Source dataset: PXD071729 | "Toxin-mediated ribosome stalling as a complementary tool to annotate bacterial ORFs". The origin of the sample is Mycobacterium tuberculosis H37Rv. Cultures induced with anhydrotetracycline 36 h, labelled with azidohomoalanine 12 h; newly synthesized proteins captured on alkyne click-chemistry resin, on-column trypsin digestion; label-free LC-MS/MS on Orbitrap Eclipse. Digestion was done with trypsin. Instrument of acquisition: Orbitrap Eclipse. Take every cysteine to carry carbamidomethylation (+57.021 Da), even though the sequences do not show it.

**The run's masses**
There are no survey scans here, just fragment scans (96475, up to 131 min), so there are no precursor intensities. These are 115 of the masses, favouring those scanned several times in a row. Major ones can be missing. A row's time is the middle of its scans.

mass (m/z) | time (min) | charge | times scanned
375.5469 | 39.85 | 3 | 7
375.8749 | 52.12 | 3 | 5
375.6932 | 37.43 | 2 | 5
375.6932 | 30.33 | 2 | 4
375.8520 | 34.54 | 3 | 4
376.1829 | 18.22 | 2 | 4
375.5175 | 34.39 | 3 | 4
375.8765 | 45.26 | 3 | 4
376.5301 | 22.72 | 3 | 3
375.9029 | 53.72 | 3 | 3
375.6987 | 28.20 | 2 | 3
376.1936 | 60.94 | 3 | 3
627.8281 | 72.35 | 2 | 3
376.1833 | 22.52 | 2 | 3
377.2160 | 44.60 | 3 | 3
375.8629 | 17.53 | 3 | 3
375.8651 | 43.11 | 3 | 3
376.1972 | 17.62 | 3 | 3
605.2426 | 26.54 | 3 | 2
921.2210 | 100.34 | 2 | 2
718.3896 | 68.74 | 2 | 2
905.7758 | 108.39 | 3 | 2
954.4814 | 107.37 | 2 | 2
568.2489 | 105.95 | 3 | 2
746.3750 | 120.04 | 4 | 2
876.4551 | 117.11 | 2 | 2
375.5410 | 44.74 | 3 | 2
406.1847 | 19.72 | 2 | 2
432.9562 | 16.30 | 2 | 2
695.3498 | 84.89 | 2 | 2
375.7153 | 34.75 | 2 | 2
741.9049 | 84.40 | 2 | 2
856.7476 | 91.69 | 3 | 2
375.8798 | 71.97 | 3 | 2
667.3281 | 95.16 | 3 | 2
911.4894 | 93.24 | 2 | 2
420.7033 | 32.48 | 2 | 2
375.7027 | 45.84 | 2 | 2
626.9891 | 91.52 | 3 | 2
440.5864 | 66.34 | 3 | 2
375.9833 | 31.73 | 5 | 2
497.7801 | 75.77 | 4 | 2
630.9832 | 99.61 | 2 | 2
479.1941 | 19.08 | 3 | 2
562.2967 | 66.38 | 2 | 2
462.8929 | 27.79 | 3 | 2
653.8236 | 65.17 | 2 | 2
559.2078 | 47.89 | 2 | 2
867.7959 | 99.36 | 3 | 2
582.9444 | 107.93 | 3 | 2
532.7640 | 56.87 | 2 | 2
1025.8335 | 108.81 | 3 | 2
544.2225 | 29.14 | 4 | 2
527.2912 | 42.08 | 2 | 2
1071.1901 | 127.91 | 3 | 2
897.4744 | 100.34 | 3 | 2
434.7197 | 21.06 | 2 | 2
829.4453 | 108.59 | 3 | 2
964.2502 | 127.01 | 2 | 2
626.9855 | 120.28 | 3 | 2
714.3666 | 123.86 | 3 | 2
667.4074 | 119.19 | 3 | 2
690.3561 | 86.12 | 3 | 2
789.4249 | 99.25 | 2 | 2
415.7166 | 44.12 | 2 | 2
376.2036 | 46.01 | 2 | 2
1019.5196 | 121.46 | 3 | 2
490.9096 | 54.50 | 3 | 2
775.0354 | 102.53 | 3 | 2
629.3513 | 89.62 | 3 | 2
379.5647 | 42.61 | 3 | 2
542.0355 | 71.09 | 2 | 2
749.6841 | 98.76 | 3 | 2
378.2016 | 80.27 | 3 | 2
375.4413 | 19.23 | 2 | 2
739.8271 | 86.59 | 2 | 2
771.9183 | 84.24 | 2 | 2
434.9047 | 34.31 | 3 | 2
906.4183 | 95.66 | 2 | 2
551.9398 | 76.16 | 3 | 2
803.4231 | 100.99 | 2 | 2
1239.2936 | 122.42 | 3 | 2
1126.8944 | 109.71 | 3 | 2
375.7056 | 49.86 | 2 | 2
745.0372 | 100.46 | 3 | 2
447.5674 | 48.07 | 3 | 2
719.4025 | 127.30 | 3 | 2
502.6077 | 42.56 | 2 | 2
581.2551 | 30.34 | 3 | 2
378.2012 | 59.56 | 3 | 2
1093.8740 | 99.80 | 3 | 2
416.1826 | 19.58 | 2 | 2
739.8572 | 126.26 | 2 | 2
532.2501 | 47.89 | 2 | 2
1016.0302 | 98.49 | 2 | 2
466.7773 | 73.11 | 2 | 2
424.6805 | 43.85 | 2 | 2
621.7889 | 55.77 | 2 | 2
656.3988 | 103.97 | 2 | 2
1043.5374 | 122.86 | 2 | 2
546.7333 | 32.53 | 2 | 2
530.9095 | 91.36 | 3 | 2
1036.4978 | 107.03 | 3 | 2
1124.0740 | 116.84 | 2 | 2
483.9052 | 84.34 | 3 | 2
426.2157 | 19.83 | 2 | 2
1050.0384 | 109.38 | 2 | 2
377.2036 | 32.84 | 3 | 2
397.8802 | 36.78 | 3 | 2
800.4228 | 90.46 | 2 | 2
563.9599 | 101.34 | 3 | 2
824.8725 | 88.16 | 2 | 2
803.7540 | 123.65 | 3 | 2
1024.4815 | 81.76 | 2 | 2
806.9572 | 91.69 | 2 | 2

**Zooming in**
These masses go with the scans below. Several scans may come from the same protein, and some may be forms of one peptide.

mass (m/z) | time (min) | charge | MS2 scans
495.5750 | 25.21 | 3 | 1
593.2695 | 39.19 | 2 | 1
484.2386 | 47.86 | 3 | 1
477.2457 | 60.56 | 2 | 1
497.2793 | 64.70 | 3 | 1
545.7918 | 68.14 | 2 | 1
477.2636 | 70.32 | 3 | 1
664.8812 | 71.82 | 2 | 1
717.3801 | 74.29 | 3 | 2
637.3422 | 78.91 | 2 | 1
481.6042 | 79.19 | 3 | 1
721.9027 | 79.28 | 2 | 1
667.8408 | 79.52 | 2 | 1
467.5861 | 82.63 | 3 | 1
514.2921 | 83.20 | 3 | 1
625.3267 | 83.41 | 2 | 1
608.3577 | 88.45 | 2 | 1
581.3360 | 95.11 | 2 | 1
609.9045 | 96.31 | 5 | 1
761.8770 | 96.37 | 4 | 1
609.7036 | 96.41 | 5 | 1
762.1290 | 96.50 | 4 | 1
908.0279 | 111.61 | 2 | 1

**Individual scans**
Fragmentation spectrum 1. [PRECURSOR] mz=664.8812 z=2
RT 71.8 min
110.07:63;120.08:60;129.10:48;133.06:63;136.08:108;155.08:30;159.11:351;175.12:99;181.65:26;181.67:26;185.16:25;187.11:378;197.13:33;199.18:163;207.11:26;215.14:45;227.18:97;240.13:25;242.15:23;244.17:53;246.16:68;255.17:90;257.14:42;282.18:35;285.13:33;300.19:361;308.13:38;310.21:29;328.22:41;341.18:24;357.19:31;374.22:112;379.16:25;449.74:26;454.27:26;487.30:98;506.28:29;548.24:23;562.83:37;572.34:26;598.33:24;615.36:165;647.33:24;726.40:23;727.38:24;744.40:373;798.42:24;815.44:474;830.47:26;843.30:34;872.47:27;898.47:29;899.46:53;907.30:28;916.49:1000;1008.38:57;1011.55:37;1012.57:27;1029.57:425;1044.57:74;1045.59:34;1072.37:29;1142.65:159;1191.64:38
Matched peaks:
y1+ +R 175.12
y2+ +A 246.16
y3+ +Q 374.22
y4+ +I 487.30
y5+ +Q 615.36
y6+ +E 744.40
y7+ +A 815.44
y8+ +T 916.49
y9+ +L 1029.57
y10+ +L 1142.65
b2+ +SV 187.11
b3+ +L 300.19
y3-NH3+ 357.19
y5-NH3+ 598.33
y6-H2O+ 726.40
y6-NH3+ 727.38
y7-NH3+ 798.42
y8-H2O+ 898.47
y8-NH3+ 899.46
y8-H2O++ 449.74
y9-H2O+ 1011.55
y9-H2O++ 506.28
y10-H2O++ 562.83
b3-H2O+ 282.18
a2+ 159.11
internal-LT-H2O 197.13
internal-LL-CO 199.18
internal-LT 215.14
internal-LL 227.18
internal-QI 242.15
internal-LLT-H2O 310.21
internal-LLT 328.22
Match: SVLLTAEQIQAR
Match confidence: 99%
Competing matches: none found
From: Hypoxanthine-guanine phosphoribosyltransferase (hpt, P9WHQ9)

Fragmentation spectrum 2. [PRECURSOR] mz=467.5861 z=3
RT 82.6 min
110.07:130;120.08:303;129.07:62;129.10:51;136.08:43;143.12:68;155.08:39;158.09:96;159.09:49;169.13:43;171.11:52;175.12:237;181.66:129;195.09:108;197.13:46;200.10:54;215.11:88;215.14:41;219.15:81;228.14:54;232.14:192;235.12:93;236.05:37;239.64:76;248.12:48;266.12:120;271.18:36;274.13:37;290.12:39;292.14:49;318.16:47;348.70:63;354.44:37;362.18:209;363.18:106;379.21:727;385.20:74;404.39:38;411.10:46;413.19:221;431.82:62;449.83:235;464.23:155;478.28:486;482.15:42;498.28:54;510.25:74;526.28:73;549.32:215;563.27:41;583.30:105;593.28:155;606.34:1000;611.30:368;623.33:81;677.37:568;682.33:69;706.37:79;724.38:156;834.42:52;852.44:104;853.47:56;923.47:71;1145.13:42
Matched peaks:
y1+ +R 175.12
y2+ +G 232.14
y3+ +F 379.21
y4+ +V 478.28
y4++ 239.64
y5+ +A 549.32
y6+ +G 606.34
y7+ +A 677.37
b5+ 464.23
b6+ +F 611.30
b7+ +I 724.38
b9+ +AG 852.44
b10+ +A 923.47
y1-NH3+ 158.09
y2-NH3+ 215.11
y3-NH3+ 362.18
b3-H2O+ 318.16
b6-H2O+ 593.28
b7-H2O+ 706.37
a2+ 171.11
a6+ 583.30
internal-GA 129.07
internal-HG 195.09
internal-AGA 200.10
internal-GAV 228.14
internal-PH 235.12
internal-HGA 266.12
internal-PHGA 363.18
internal-HGAF 413.19
internal-PHGAF 510.25
internal-PHGAFI 623.33
imm(H) 110.07
imm(F) 120.08
Match: TPHGAFIAGAVFGR
Match confidence: 99%
Competing matches: none found
From: Possible oxidoreductase (Rv0139, P96816)

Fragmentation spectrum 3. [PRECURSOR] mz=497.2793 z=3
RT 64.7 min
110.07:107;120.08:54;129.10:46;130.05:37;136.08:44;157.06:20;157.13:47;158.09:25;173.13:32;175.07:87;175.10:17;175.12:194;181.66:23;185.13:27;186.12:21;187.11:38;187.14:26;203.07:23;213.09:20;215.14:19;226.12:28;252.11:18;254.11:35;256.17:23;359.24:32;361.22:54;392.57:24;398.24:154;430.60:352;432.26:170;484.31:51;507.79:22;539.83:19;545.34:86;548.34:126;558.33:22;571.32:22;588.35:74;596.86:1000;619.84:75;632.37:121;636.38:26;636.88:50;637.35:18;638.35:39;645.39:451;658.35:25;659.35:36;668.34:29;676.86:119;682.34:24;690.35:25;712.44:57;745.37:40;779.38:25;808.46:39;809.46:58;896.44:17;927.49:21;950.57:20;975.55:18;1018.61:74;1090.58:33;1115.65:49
Matched peaks:
y1+ +R 175.12
y3+ +SV 361.22
y4+ +A 432.26
y5+ +L 545.34
y6+ +S 632.37
y9+ +TEL 975.55
y10+ +D 1090.58
y12++ +GK 638.35
b2+ +LT 215.14
b7+ 745.37
y1-NH3+ 158.09
b9-H2O+ 927.49
a2+ 187.14
Match: LTGKDTELSLASVR
Match confidence: 99%
Competing matches: none found
From: Possible oxidoreductase (Rv0139, P96816)

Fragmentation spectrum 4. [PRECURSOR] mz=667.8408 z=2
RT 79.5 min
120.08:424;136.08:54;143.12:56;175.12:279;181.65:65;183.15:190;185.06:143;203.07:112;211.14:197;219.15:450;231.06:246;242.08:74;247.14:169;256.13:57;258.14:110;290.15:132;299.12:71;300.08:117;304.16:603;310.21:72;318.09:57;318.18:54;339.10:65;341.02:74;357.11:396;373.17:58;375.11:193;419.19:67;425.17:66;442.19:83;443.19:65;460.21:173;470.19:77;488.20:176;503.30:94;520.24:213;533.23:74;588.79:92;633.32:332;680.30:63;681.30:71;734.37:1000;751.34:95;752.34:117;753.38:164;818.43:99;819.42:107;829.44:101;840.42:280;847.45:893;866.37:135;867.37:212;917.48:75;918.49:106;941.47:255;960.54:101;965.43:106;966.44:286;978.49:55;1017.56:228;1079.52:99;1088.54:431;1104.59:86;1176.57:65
Matched peaks:
y1+ +R 175.12
y5+ 503.30
y7+ +SY 753.38
y8+ +S 840.42
y9+ +T 941.47
y10+ +F 1088.54
b2+ +FV 247.14
a2+ 219.15
internal-TVG 258.14
imm(F) 120.08
imm(Y) 136.08
Match: FVFTSSYATVGR
Match confidence: 99%
Competing matches: none found
From: Possible oxidoreductase (Rv0139, P96816)
Another precursor seems to contribute: DDSGLLTLTDER, charge 2, m/z 667.83; its peaks: b2+ 231.06, y2+ 304.16, b3+ 318.09, b4+ 375.11, b5+ 488.20, y4+ 520.24, y5+ 633.32, y6+ 734.37, y7+ 847.45, y8+ 960.54, y9+ 1017.56, y10+ 1104.59

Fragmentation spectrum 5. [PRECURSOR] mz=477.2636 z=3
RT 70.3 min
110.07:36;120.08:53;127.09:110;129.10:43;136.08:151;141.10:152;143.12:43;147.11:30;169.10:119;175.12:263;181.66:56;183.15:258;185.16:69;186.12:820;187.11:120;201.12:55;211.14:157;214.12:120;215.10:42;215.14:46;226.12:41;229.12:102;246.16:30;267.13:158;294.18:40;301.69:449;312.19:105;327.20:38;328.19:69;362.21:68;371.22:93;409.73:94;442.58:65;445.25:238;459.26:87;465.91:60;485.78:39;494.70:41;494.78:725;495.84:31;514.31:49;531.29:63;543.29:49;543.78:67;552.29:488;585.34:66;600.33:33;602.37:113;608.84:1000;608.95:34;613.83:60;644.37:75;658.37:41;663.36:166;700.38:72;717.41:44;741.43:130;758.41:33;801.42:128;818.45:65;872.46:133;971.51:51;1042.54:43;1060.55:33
Matched peaks:
y1+ +R 175.12
y5+ 602.37
y5++ 301.69
y6+ +D 717.41
y7+ +T 818.45
y7++ 409.73
y8++ +A 445.25
y9++ +V 494.78
y10++ +D 552.29
y11++ +L 608.84
y12++ +V 658.37
b2+ +NV 214.12
b3+ +L 327.20
y4-NH3+ 514.31
y5-NH3+ 585.34
y6-NH3+ 700.38
y7-NH3+ 801.42
y8-NH3+ 872.46
y9-H2O++ 485.78
y10-H2O++ 543.29
y10-NH3++ 543.78
y11-NH3++ 600.33
a2+ 186.12
internal-DV-CO 187.11
internal-SL 201.12
internal-DV 215.10
internal-LD 229.12
internal-VLD 328.19
Match: NVLDVATDASLRR
Match confidence: 99%
Competing matches: none found
From: Possible oxidoreductase (Rv0139, P96816)

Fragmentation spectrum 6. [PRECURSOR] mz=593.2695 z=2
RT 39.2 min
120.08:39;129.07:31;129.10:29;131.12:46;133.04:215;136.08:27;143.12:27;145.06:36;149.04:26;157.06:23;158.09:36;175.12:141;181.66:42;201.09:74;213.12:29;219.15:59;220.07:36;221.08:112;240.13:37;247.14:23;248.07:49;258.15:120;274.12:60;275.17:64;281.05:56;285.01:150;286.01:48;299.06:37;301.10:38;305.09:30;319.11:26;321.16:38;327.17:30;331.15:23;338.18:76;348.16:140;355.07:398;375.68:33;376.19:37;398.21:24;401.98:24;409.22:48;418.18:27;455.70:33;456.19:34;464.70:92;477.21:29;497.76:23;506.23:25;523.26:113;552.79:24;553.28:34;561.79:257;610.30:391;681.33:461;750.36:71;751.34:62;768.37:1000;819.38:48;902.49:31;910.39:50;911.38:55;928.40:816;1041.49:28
Matched peaks:
y1+ +R 175.12
y2+ +Y 338.18
y3+ +A 409.22
y4+ +N 523.26
y5+ +S 610.30
y6+ +A 681.33
y7+ +S 768.37
y8+ +C 928.40
y8++ 464.70
y9+ +L 1041.49
b2+ +SG 145.06
b3+ +L 258.15
b4+ +C 418.18
y1-NH3+ 158.09
y2-NH3+ 321.16
y4-NH3+ 506.23
y7-H2O+ 750.36
y7-NH3+ 751.34
y7-H2O++ 375.68
y8-H2O+ 910.39
y8-NH3+ 911.38
y8-H2O++ 455.70
b3-H2O+ 240.13
internal-CS-CO 220.07
internal-CS 248.07
internal-LC 274.12
internal-CSA-H2O 301.10
internal-CSA 319.11
internal-GLC 331.15
imm(C(cam)) 133.04
imm(Y) 136.08
Match: SGLCSASNAYR
Match confidence: 99%
Competing matches: none found
From: Uncharacterized protein Rv2297 (Rv2297, P9WLD9)

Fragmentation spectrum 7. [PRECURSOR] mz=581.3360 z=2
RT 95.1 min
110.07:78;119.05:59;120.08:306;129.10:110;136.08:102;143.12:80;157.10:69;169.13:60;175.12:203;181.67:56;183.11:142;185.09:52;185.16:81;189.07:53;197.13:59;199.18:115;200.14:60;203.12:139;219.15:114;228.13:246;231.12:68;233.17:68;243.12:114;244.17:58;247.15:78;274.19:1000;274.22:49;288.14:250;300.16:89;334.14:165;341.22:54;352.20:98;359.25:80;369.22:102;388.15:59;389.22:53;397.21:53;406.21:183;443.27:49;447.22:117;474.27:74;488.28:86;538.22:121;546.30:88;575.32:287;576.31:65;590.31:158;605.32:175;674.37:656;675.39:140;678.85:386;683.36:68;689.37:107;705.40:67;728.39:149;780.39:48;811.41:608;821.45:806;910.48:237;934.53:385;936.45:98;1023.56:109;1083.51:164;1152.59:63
Matched peaks:
y1+ +R 175.12
y3+ +LA 359.25
y4+ +D 474.27
y5+ +T 575.32
y7+ +FV 821.45
y8+ +L 934.53
b3+ +GAV 228.13
b4+ +L 341.22
b5+ +F 488.28
a3+ 200.14
internal-DLA 300.16
imm(F) 120.08
Match: GAVLFVTDLAR
Match confidence: 99%
Competing matches: none found
From: Hypoxanthine-guanine phosphoribosyltransferase (hpt, P9WHQ9)
Another precursor seems to contribute: VGMVFGELVHGEVDVR, charge 3, m/z 581.64; its peaks: b2+ 157.10, y2+ 274.19, b3+ 288.14, y7+ 811.41, y8+ 910.48, y9+ 1023.56

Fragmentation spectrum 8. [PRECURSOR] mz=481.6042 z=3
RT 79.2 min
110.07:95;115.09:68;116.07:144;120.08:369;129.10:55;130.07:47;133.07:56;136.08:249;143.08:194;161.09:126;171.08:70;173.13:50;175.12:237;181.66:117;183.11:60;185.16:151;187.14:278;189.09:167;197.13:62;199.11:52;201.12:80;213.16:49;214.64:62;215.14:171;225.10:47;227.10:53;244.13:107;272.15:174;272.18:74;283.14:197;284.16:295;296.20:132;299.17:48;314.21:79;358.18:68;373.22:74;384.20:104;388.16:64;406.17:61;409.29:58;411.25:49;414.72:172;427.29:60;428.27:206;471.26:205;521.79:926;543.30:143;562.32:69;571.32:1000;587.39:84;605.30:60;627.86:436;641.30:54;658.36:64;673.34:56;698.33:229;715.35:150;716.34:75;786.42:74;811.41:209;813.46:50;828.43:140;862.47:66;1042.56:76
Matched peaks:
y1+ +R 175.12
y3+ +RP 428.27
y3++ 214.64
y4+ +D 543.30
y4++ 272.15
y6+ +GD 715.35
y6++ 358.18
y7+ +L 828.43
y7++ 414.72
y8++ +L 471.26
y9++ +T 521.79
y10++ +V 571.32
y11++ +I 627.86
b2+ +ST 189.09
y3-NH3+ 411.25
y5-NH3+ 641.30
y6-NH3+ 698.33
y7-NH3+ 811.41
y10-H2O++ 562.32
b2-H2O+ 171.08
b3-H2O+ 284.16
a2+ 161.09
internal-VT-CO 173.13
internal-VT-H2O 183.11
internal-IV-CO 185.16
internal-TI-CO 187.14
internal-TI-H2O 197.13
internal-VT 201.12
internal-IV 213.16
internal-TI 215.14
internal-TIV-H2O 296.20
internal-TIV 314.21
internal-IVTL 427.29
Match: STIVTLLGDDRPR
Match confidence: 99%
Competing matches: none found
From: Putative permease Rv2963 (Rv2963, I6YET7)

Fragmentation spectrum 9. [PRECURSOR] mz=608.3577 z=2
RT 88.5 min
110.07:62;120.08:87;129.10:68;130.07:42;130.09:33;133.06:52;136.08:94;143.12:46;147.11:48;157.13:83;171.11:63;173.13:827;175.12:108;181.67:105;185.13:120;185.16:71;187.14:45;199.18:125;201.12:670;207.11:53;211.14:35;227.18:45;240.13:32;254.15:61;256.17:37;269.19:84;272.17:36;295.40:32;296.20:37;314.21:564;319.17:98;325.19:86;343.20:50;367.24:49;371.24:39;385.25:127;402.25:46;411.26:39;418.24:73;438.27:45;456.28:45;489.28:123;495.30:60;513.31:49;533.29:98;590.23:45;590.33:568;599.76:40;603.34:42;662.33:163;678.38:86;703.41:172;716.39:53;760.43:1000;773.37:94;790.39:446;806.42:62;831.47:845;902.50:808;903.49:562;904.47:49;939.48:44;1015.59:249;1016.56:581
Matched peaks:
y1+ +R 175.12
y3+ +SG 319.17
y4+ +V 418.24
y5+ +A 489.28
y6+ +T 590.33
y7+ +I 703.41
y8+ +G 760.43
y9+ +A 831.47
y10+ +A 902.50
y11+ +L 1015.59
b2+ +SL 201.12
b3+ +L 314.21
b4+ +A 385.25
b5+ +A 456.28
b6+ +G 513.31
b3-H2O+ 296.20
b4-H2O+ 367.24
b5-H2O+ 438.27
b6-H2O+ 495.30
a2+ 173.13
internal-GI-CO 143.12
internal-LA-CO 157.13
internal-GI 171.11
internal-LA 185.13
internal-LL-CO 199.18
internal-LL 227.18
internal-LAA 256.17
internal-AGIT 343.20
Match: SLLAAGITAVSGR
Match confidence: 99%
Competing matches: none found
From: Glutamate 5-kinase (proB, P9WHU9)
Another precursor seems to contribute: TVLIQEMINR, charge 2, m/z 608.84; its peaks: y3+ 402.25, y4+ 533.29, y5+ 662.33, y6+ 790.39, y8+ 1016.56

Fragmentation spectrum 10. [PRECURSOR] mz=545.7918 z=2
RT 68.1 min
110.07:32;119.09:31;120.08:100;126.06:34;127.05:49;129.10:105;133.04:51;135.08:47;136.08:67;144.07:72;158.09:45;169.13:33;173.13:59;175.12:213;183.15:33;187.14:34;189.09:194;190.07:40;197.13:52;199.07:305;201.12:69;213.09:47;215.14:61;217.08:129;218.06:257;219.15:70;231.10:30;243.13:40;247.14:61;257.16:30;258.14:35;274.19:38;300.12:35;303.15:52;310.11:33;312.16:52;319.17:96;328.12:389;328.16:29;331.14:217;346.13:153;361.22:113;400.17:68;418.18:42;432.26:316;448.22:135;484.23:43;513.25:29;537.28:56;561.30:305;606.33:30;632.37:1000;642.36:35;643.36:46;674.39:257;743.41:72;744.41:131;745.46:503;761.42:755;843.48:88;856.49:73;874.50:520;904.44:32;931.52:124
Against scan 3, the neutral mass is about 399.25 Da lighter. The peaks in common include that scan's y1+, y3+, y4+ and y6+. Shifted by that mass: scan 3's b7+ to 346.13 (b3+ here).
Matched peaks:
y1+ +R 175.12
y2+ +V 274.19
y3+ +S 361.22
y4+ +A 432.26
y6+ +SL 632.37
y7+ +L 745.46
y8+ +E 874.50
b2+ +DT 217.08
b3+ +E 346.13
y1-NH3+ 158.09
y2-NH3+ 257.16
y8-H2O+ 856.49
b2-H2O+ 199.07
b3-H2O+ 328.12
a2+ 189.09
parent-NH3++ 537.28
internal-LS-CO 173.13
internal-LS 201.12
internal-TE-H2O 213.09
internal-EL-CO 215.14
internal-TE 231.10
internal-EL 243.13
internal-ASV 258.14
Match: DTELSLASVR
Match confidence: 99%
Competing matches: none found
From: Possible oxidoreductase (Rv0139, P96816)

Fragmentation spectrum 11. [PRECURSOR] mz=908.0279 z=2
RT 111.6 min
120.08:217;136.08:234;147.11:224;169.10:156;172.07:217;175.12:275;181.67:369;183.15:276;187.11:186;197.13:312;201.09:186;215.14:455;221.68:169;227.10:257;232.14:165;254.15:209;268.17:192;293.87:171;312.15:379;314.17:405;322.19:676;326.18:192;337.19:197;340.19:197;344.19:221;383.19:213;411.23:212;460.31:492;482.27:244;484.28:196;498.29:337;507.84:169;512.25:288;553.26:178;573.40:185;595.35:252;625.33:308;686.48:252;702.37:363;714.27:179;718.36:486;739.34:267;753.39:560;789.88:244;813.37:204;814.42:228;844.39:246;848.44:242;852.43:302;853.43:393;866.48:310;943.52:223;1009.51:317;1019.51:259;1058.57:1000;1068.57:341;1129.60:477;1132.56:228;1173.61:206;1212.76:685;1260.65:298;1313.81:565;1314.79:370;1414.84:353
Matched peaks:
y1+ +K 147.11
y4+ +TVL 460.31
y5+ +I 573.40
y6+ +L 686.48
y11+ 1212.76
y12+ +T 1313.81
y13+ +T 1414.84
b3-H2O+ 312.15
b4-H2O+ 383.19
a2+ 215.14
Match: ELSATTGQDLLLITVLK
Match confidence: 90%
Competing matches: none found
From: Hypoxanthine-guanine phosphoribosyltransferase (hpt, P9WHQ9)
Another precursor seems to contribute: EALLAVPGSAAQIQLMAPLDESSVIAK, charge 3, m/z 908.16; its peaks: b2+ 201.09, b3+ 314.17, b5+ 498.29, y8+ 848.44, y10+ 1058.57, y12+ 1260.65

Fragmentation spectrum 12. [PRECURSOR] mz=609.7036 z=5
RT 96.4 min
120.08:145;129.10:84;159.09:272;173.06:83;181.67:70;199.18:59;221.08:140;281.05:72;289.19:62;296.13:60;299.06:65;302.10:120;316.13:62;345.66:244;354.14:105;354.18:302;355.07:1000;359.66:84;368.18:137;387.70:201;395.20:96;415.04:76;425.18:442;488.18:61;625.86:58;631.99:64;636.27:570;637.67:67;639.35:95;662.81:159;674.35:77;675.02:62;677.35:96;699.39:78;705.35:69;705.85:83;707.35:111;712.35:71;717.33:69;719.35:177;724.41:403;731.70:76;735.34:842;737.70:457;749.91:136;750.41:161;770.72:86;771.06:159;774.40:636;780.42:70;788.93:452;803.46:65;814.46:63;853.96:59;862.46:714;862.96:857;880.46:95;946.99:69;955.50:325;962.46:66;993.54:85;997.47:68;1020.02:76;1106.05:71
Matched peaks:
y3+ +AAK 289.19
y7+ 677.35
y8+ +P 774.40
y8++ 387.70
y12++ 639.35
y14++ +GL 724.41
y15++ +E 788.93
y16++ +F 862.46
y17++ +W 955.50
y18++ +E 1020.02
y20++ +GD 1106.05
y20+++ 737.70
y21+++ +V 770.72
b3+ +DTH 354.14
b4+ +A 425.18
b6+ +PN 636.27
b7+ +V 735.34
b7++ 368.18
b17++ 962.46
y1-H2O+ 129.10
y15-NH3++ 780.42
y16-NH3++ 853.96
y17-NH3++ 946.99
b7-H2O+ 717.33
b7-NH3++ 359.66
a7+ 707.35
internal-GD 173.06
internal-GDE 302.10
internal-EW 316.13
internal-GDEW 488.18
imm(F) 120.08
imm(W) 159.09
y21+++ isotope 771.06
y16++ isotope 862.96
Match: DTHAPNVVGDEWFEGLRPHLPTTGEAAK
Match confidence: 99%
Competing matches: none found
From: Uncharacterized protein Rv2297 (Rv2297, P9WLD9)

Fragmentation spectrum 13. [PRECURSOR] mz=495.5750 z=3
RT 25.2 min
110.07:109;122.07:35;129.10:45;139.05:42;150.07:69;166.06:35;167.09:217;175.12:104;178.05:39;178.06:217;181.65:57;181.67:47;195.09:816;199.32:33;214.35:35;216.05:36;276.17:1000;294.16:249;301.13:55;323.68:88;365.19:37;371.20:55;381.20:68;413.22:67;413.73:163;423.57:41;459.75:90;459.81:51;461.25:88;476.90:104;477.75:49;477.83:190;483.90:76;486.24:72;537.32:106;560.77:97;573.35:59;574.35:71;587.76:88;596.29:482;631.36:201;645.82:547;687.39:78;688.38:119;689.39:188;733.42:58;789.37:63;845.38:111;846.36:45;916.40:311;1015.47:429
Matched peaks:
y1+ +R 175.12
y2+ +T 276.17
y5++ +RVD 323.68
y6++ +D 381.20
y9++ +TEE 560.77
y10++ +A 596.29
y11++ +V 645.82
b2+ +GH 195.09
b3+ +V 294.16
b4+ +A 365.19
a2+ 167.09
internal-DRV 371.20
imm(H) 110.07
Match: GHVATEEDRVDTR
Match confidence: 99%
Competing matches: none found
From: Possible oxidoreductase (Rv0139, P96816)

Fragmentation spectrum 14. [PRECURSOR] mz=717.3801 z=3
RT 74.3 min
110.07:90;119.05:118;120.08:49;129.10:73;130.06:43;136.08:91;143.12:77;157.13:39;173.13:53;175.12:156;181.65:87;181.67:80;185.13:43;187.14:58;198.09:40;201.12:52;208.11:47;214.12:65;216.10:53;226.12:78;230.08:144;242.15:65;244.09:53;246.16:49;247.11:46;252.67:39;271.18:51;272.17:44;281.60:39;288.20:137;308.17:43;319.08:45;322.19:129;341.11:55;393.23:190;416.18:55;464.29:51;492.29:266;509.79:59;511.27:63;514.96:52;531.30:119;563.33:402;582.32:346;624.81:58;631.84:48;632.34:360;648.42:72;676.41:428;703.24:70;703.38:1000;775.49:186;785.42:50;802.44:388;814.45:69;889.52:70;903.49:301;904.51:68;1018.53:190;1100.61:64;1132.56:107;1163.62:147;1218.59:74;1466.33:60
Matched peaks:
y1+ +R 175.12
y2+ +I 288.20
y4+ +NE 531.30
y5+ +T 632.34
y6+ +A 703.38
y7+ +V 802.44
y8+ +T 903.49
y10+ +ND 1132.56
b2+ +AL 185.13
b3+ +H 322.19
b4+ +A 393.23
b5+ +V 492.29
b6+ +A 563.33
b7+ +I 676.41
b8+ +V 775.49
b9+ +N 889.52
b10++ +E 509.79
y2-NH3+ 271.18
y7-NH3+ 785.42
a2+ 157.13
a7+ 648.42
internal-TV-CO 173.13
internal-TN-H2O 198.09
internal-TV 201.12
internal-VN 214.12
internal-TN 216.10
internal-AVA 242.15
internal-NE 244.09
internal-HAV 308.17
internal-ATNE 416.18
imm(H) 110.07
Match: ALHAVAIVNENDTVATNEIR
Match confidence: 99%
Competing matches: none found
From: Glutamate 5-kinase (proB, P9WHU9)

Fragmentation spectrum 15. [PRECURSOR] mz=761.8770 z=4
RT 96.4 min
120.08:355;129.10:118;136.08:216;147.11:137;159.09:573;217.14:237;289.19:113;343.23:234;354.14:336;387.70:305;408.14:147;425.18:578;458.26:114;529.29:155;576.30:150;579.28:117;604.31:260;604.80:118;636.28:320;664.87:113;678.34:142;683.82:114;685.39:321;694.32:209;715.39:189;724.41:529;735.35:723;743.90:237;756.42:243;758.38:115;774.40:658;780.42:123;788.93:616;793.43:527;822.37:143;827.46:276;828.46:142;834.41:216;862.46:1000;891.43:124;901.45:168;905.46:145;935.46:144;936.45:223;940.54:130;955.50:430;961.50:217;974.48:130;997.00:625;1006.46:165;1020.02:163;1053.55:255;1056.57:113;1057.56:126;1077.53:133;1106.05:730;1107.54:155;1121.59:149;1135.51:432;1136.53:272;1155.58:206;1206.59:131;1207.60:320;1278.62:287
Same neutral mass as scan 12, in a different charge state and at about the same time. Recurring here: that scan's y8+, y8++, y14++, y15++, y16++, y17++, y18++ and y20++.
Matched peaks:
y1+ +K 147.11
y3+ +AA 289.19
y6+ +TGE 576.30
y8+ +PT 774.40
y8++ 387.70
y11+ +PHL 1121.59
y14++ +GLR 724.41
y15++ +E 788.93
y16++ +F 862.46
y17++ +W 955.50
y18++ +E 1020.02
y19++ +D 1077.53
y20++ +G 1106.05
y21++ +V 1155.58
b3+ +DTH 354.14
b4+ +A 425.18
b6+ +PN 636.28
b7+ +V 735.35
b8+ +V 834.41
b9+ +G 891.43
b10+ +D 1006.46
b11+ +E 1135.51
y1-H2O+ 129.10
y15-NH3++ 780.42
imm(F) 120.08
imm(W) 159.09
Match: DTHAPNVVGDEWFEGLRPHLPTTGEAAK
Match confidence: 99%
Competing matches: none found
From: Uncharacterized protein Rv2297 (Rv2297, P9WLD9)
Another precursor seems to contribute: VRNLPAGHGLNAQTGVYEDLLAAGVADPVK, charge 4, m/z 762.16; its peaks: y3+ 343.23, y4+ 458.26, y7+ 685.39, y9+ 827.46

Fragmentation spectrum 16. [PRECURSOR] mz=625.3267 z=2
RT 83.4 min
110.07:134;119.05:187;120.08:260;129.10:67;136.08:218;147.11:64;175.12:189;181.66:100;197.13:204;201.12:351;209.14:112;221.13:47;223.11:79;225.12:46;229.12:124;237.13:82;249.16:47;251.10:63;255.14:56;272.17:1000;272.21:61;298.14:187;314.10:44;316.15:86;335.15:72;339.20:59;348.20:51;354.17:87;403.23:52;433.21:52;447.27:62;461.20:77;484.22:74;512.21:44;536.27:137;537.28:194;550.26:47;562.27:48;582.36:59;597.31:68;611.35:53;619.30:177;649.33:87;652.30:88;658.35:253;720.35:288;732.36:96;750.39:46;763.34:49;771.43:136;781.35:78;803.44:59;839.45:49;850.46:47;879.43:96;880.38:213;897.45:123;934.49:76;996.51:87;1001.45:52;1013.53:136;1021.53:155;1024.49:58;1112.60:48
Matched peaks:
y1+ +R 175.12
y2+ +P 272.17
y6+ 658.35
y7+ +I 771.43
y8+ +Y 934.49
y9+ +S 1021.53
b2+ +DL 229.12
b3+ +S 316.15
y2-NH3+ 255.14
b3-H2O+ 298.14
b4-H2O+ 461.20
b7-H2O+ 732.36
a2+ 201.12
imm(Y) 136.08
Match: DLSYIGTLDPR
Match confidence: 99%
Competing matches: none found
From: Hypoxanthine-guanine phosphoribosyltransferase (hpt, P9WHQ9)
Another precursor seems to contribute: SDPLHVTFVCTGNICR, charge 3, m/z 625.97; its peaks: y2+ 335.15, b5+ 550.26, y5+ 619.30, b6+ 649.33, y6+ 720.35, y7+ 880.38, b8+ 897.45

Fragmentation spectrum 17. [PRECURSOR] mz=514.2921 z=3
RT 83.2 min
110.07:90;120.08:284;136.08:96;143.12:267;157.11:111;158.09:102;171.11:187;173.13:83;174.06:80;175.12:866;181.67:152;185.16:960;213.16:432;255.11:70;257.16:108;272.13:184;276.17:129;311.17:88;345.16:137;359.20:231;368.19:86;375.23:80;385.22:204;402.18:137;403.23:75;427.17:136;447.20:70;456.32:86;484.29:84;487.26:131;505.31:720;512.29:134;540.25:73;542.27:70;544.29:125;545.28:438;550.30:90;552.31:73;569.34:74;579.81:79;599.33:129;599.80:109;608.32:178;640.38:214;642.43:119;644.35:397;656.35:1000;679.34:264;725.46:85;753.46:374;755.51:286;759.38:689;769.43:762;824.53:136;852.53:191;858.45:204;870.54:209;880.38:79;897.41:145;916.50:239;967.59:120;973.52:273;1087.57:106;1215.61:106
Matched peaks:
y1+ +R 175.12
y2+ +T 276.17
y3+ +V 375.23
y4+ +H 512.29
y5+ +S 599.33
y6+ +G 656.35
y7+ +L 769.43
y7++ 385.22
y8+ +F 916.50
y9+ +G 973.52
y9++ 487.26
y10+ +N 1087.57
y10++ 544.29
y11++ +A 579.81
y12+ +G 1215.61
y12++ 608.32
b2+ +LV 213.16
y1-H2O+ 157.11
y1-NH3+ 158.09
y12-NH3++ 599.80
a2+ 185.16
internal-IG-CO 143.12
internal-IG 171.11
imm(H) 110.07
imm(F) 120.08
Match: LVIGANGFLGSHVTR
Match confidence: 99%
Competing matches: none found
From: Possible oxidoreductase (Rv0139, P96816)
Another precursor seems to contribute: RDILAALVR, charge 2, m/z 513.82; its peaks: b2+ 272.13, b5+ 569.34, b6+ 640.38, y6+ 642.43, b7+ 753.46, y7+ 755.51, b8+ 852.53, y8+ 870.54

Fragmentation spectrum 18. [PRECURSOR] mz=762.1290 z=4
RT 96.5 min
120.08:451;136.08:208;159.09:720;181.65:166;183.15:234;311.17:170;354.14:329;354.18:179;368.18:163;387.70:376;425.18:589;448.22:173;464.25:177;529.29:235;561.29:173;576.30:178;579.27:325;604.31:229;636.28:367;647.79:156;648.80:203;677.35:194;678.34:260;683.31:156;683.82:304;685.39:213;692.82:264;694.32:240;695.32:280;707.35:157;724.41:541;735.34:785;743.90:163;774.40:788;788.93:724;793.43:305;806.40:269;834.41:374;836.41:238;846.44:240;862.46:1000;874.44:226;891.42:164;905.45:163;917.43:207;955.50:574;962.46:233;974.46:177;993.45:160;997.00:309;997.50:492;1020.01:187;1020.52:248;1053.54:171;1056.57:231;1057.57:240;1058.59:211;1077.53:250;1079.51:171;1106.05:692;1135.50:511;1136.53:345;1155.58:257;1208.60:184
Matched peaks:
y6+ 576.30
y7+ +T 677.35
y8+ +P 774.40
y8++ 387.70
y14++ 724.41
y15++ +E 788.93
y16++ +F 862.46
y17++ +W 955.50
y19++ +DE 1077.53
y20++ +G 1106.05
y21++ +V 1155.58
b3+ +DTH 354.14
b4+ +A 425.18
b6+ +PN 636.28
b7+ +V 735.34
b7++ 368.18
b8+ +V 834.41
b11+ +GDE 1135.50
b17++ 962.46
b19++ +PH 1079.51
a7+ 707.35
internal-PNV 311.17
imm(F) 120.08
imm(W) 159.09
Match: DTHAPNVVGDEWFEGLRPHLPTTGEAAK isolated at M+1
Match confidence: 99%
Competing matches: none found
From: Uncharacterized protein Rv2297 (Rv2297, P9WLD9)

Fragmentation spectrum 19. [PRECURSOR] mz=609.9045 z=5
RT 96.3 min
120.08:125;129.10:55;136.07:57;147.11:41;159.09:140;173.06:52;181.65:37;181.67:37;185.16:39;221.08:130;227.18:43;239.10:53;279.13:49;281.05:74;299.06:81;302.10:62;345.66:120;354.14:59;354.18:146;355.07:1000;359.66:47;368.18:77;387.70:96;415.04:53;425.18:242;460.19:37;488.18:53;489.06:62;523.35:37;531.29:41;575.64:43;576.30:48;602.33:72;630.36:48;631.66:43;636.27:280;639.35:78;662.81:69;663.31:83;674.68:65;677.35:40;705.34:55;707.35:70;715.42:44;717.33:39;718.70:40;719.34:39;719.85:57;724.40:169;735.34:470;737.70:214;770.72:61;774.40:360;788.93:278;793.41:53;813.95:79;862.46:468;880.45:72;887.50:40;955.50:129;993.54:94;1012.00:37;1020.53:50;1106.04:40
Matched peaks:
y1+ +K 147.11
y6+ 576.30
y7+ +T 677.35
y8+ +P 774.40
y8++ 387.70
y12++ 639.35
y14++ +GL 724.40
y15++ +E 788.93
y16++ +F 862.46
y17++ +W 955.50
y20++ +GDE 1106.04
y20+++ 737.70
y21+++ +V 770.72
b3+ +DTH 354.14
b4+ +A 425.18
b6+ +PN 636.27
b7+ +V 735.34
b7++ 368.18
y1-H2O+ 129.10
b7-H2O+ 717.33
b7-NH3++ 359.66
a7+ 707.35
internal-GD 173.06
internal-GDE 302.10
internal-GDEW 488.18
imm(F) 120.08
imm(W) 159.09
Match: DTHAPNVVGDEWFEGLRPHLPTTGEAAK isolated at M+1
Match confidence: 99%
Competing matches: none found
From: Uncharacterized protein Rv2297 (Rv2297, P9WLD9)

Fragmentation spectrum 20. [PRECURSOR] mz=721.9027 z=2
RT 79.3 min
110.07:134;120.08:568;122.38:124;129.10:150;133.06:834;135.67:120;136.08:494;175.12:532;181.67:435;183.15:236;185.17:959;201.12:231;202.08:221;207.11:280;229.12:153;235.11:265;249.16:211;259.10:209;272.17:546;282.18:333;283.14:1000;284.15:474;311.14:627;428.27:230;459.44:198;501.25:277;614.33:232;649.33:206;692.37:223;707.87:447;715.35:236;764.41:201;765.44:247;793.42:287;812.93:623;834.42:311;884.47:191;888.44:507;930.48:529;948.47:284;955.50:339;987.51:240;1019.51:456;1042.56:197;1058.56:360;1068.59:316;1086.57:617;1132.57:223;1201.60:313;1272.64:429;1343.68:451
The same neutral mass as scan 8, in a different charge state and at about the same time. Shared peaks include scan 8's y1+, y3+ and y6+.
Matched peaks:
y1+ +R 175.12
y2+ +P 272.17
y3+ +R 428.27
y6+ +GDD 715.35
y9+ +TLL 1042.56
Match: STIVTLLGDDRPR
Match confidence: 90%
Competing matches: none found
From: Putative permease Rv2963 (Rv2963, I6YET7)

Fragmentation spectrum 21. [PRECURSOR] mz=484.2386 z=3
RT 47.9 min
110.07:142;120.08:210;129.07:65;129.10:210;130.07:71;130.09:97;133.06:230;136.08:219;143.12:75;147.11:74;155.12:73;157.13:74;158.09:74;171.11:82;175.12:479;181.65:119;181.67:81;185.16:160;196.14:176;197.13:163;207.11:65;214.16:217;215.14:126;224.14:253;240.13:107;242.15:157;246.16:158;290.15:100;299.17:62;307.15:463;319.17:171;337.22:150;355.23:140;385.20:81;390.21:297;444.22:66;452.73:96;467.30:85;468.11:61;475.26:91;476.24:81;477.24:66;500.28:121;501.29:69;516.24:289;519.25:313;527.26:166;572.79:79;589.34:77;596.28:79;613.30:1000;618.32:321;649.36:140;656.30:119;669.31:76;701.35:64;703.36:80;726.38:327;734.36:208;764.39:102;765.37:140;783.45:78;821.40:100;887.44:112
Matched peaks:
y1+ +R 175.12
y3+ +SG 319.17
y4+ +A 390.21
y5+ +E 519.25
y6+ +V 618.32
y7+ +M[+15.9949] 765.37
y11++ 669.31
b4+ 500.28
y1-NH3+ 158.09
y8-CH4SO+ 887.44
y10-NH3++ 596.28
a2+ 215.14
Match: IEKEWM[+15.9949]VEASGR
Match confidence: 99%
Competing matches: none found
From: Uncharacterized protein Rv2297 (Rv2297, P9WLD9)
Another precursor seems to contribute: QLLPPEDR, charge 2, m/z 484.26; its peaks: b2+ 242.15, y2+ 290.15, b3+ 355.23, y4+ 516.24, y5+ 613.30, y6+ 726.38

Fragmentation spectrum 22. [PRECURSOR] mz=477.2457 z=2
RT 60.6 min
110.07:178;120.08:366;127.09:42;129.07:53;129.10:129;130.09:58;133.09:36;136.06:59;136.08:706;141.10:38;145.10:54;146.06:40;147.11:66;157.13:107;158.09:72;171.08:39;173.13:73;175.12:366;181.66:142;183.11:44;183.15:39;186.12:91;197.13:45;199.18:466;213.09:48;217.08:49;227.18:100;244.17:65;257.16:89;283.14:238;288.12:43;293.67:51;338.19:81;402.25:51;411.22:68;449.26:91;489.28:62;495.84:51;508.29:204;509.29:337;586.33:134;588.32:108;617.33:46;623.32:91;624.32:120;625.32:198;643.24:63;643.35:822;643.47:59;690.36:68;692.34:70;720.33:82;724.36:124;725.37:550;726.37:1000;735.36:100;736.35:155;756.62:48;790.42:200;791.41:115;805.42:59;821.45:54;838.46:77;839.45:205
Matched peaks:
y1+ +R 175.12
y4+ +NLS 489.28
y5+ +P 586.33
y5++ 293.67
y6+ +G 643.35
y7+ +F 790.42
b6+ 692.34
y1-NH3+ 158.09
a2+ 283.14
imm(F) 120.08
imm(Y) 136.08
Match: YFGPNLSR
Match confidence: 99%
Competing matches: none found
From: Possible oxidoreductase (Rv0063, O53608)

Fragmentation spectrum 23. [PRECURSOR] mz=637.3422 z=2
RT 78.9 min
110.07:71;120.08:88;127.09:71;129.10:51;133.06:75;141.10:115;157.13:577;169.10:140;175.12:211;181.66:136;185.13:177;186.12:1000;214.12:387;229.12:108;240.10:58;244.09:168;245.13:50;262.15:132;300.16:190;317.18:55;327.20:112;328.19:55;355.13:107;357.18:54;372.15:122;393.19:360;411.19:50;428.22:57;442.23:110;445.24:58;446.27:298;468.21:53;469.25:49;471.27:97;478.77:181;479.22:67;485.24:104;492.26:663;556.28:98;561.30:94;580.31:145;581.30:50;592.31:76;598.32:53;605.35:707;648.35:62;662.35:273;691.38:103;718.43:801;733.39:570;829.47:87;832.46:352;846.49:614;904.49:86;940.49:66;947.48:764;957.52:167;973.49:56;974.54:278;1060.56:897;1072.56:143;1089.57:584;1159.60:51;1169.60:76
Compared with scan 5, the neutral mass is about 156.10 Da lighter. Shared peaks include scan 5's b2+, b3+ and y1+. Moved by the same mass: scan 5's y5+ to 446.27 (y4+ here), y6+ to 561.30 (y5+ here), y7+ to 662.35 (y6+ here).
Matched peaks:
y1+ +R 175.12
y4+ +ASL 446.27
y5+ +D 561.30
y6+ +T 662.35
y7+ +A 733.39
y8+ +V 832.46
y9+ +D 947.48
y10+ +L 1060.56
b2+ +NV 214.12
b3+ +L 327.20
b4+ +D 442.23
a2+ 186.12
internal-VLD 328.19
Match: NVLDVATDASLR
Match confidence: 98%
Competing matches: none found
From: Possible oxidoreductase (Rv0139, P96816)
Another precursor seems to contribute: ALDQQLIVMSR, charge 2, m/z 637.35; its peaks: b2+ 185.13, y2+ 262.15, b3+ 300.16, y3+ 393.19, b4+ 428.22, y4+ 492.26, y5+ 605.35, y6+ 718.43, y7+ 846.49, y8+ 974.54, y9+ 1089.57

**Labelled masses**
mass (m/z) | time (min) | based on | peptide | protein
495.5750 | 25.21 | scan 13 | GHVATEEDRVDTR | Possible oxidoreductase (P96816)
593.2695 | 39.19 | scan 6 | SGLCSASNAYR | Rv2297
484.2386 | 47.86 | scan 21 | IEKEWM[+15.9949]VEASGR | Rv2297
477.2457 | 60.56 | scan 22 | YFGPNLSR | Possible oxidoreductase (O53608)
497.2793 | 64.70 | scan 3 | LTGKDTELSLASVR | Possible oxidoreductase (P96816)
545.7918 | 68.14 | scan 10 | DTELSLASVR | Possible oxidoreductase (P96816)
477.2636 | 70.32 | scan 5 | NVLDVATDASLRR | Possible oxidoreductase (P96816)
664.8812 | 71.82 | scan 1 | SVLLTAEQIQAR | hpt
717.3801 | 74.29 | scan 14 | ALHAVAIVNENDTVATNEIR | proB
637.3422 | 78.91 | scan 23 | NVLDVATDASLR | Possible oxidoreductase (P96816)
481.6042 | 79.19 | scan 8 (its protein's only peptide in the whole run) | STIVTLLGDDRPR | Rv2963 (rests on one peptide)
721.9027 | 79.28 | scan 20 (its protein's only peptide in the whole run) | STIVTLLGDDRPR | Rv2963 (rests on one peptide)
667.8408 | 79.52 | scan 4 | FVFTSSYATVGR | Possible oxidoreductase (P96816)
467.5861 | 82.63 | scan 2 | TPHGAFIAGAVFGR | Possible oxidoreductase (P96816)
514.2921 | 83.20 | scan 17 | LVIGANGFLGSHVTR | Possible oxidoreductase (P96816)
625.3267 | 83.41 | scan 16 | DLSYIGTLDPR | hpt
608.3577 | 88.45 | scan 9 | SLLAAGITAVSGR | proB
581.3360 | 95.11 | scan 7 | GAVLFVTDLAR | hpt
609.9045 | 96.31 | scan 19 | DTHAPNVVGDEWFEGLRPHLPTTGEAAK isolated at M+1 | Rv2297
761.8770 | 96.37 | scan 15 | DTHAPNVVGDEWFEGLRPHLPTTGEAAK | Rv2297
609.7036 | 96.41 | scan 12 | DTHAPNVVGDEWFEGLRPHLPTTGEAAK | Rv2297
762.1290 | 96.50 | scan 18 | DTHAPNVVGDEWFEGLRPHLPTTGEAAK isolated at M+1 | Rv2297
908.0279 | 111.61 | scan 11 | ELSATTGQDLLLITVLK | hpt

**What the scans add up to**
- Scans 1, 7, 11 and 16: 4 peptides of Hypoxanthine-guanine phosphoribosyltransferase (hpt, P9WHQ9). These scans cover residues 25-36, 50-77 and 189-199 of its 202 residues.
- Scans 2, 3, 4, 5, 10, 13, 17 and 23: 8 peptides of Possible oxidoreductase (Rv0139, P96816). These scans cover residues 6-20, 101-125, 128-140, 184-197 and 279-292 of its 340 residues.
- Scans 6, 12, 15, 18, 19 and 21: 3 peptides of Uncharacterized protein Rv2297 (Rv2297, P9WLD9). These scans cover residues 64-74, 82-109 and 133-144 of its 150 residues.
- Scans 9 and 14: 2 peptides of Glutamate 5-kinase (proB, P9WHU9). These scans cover residues 134-153 and 299-311 of its 376 residues.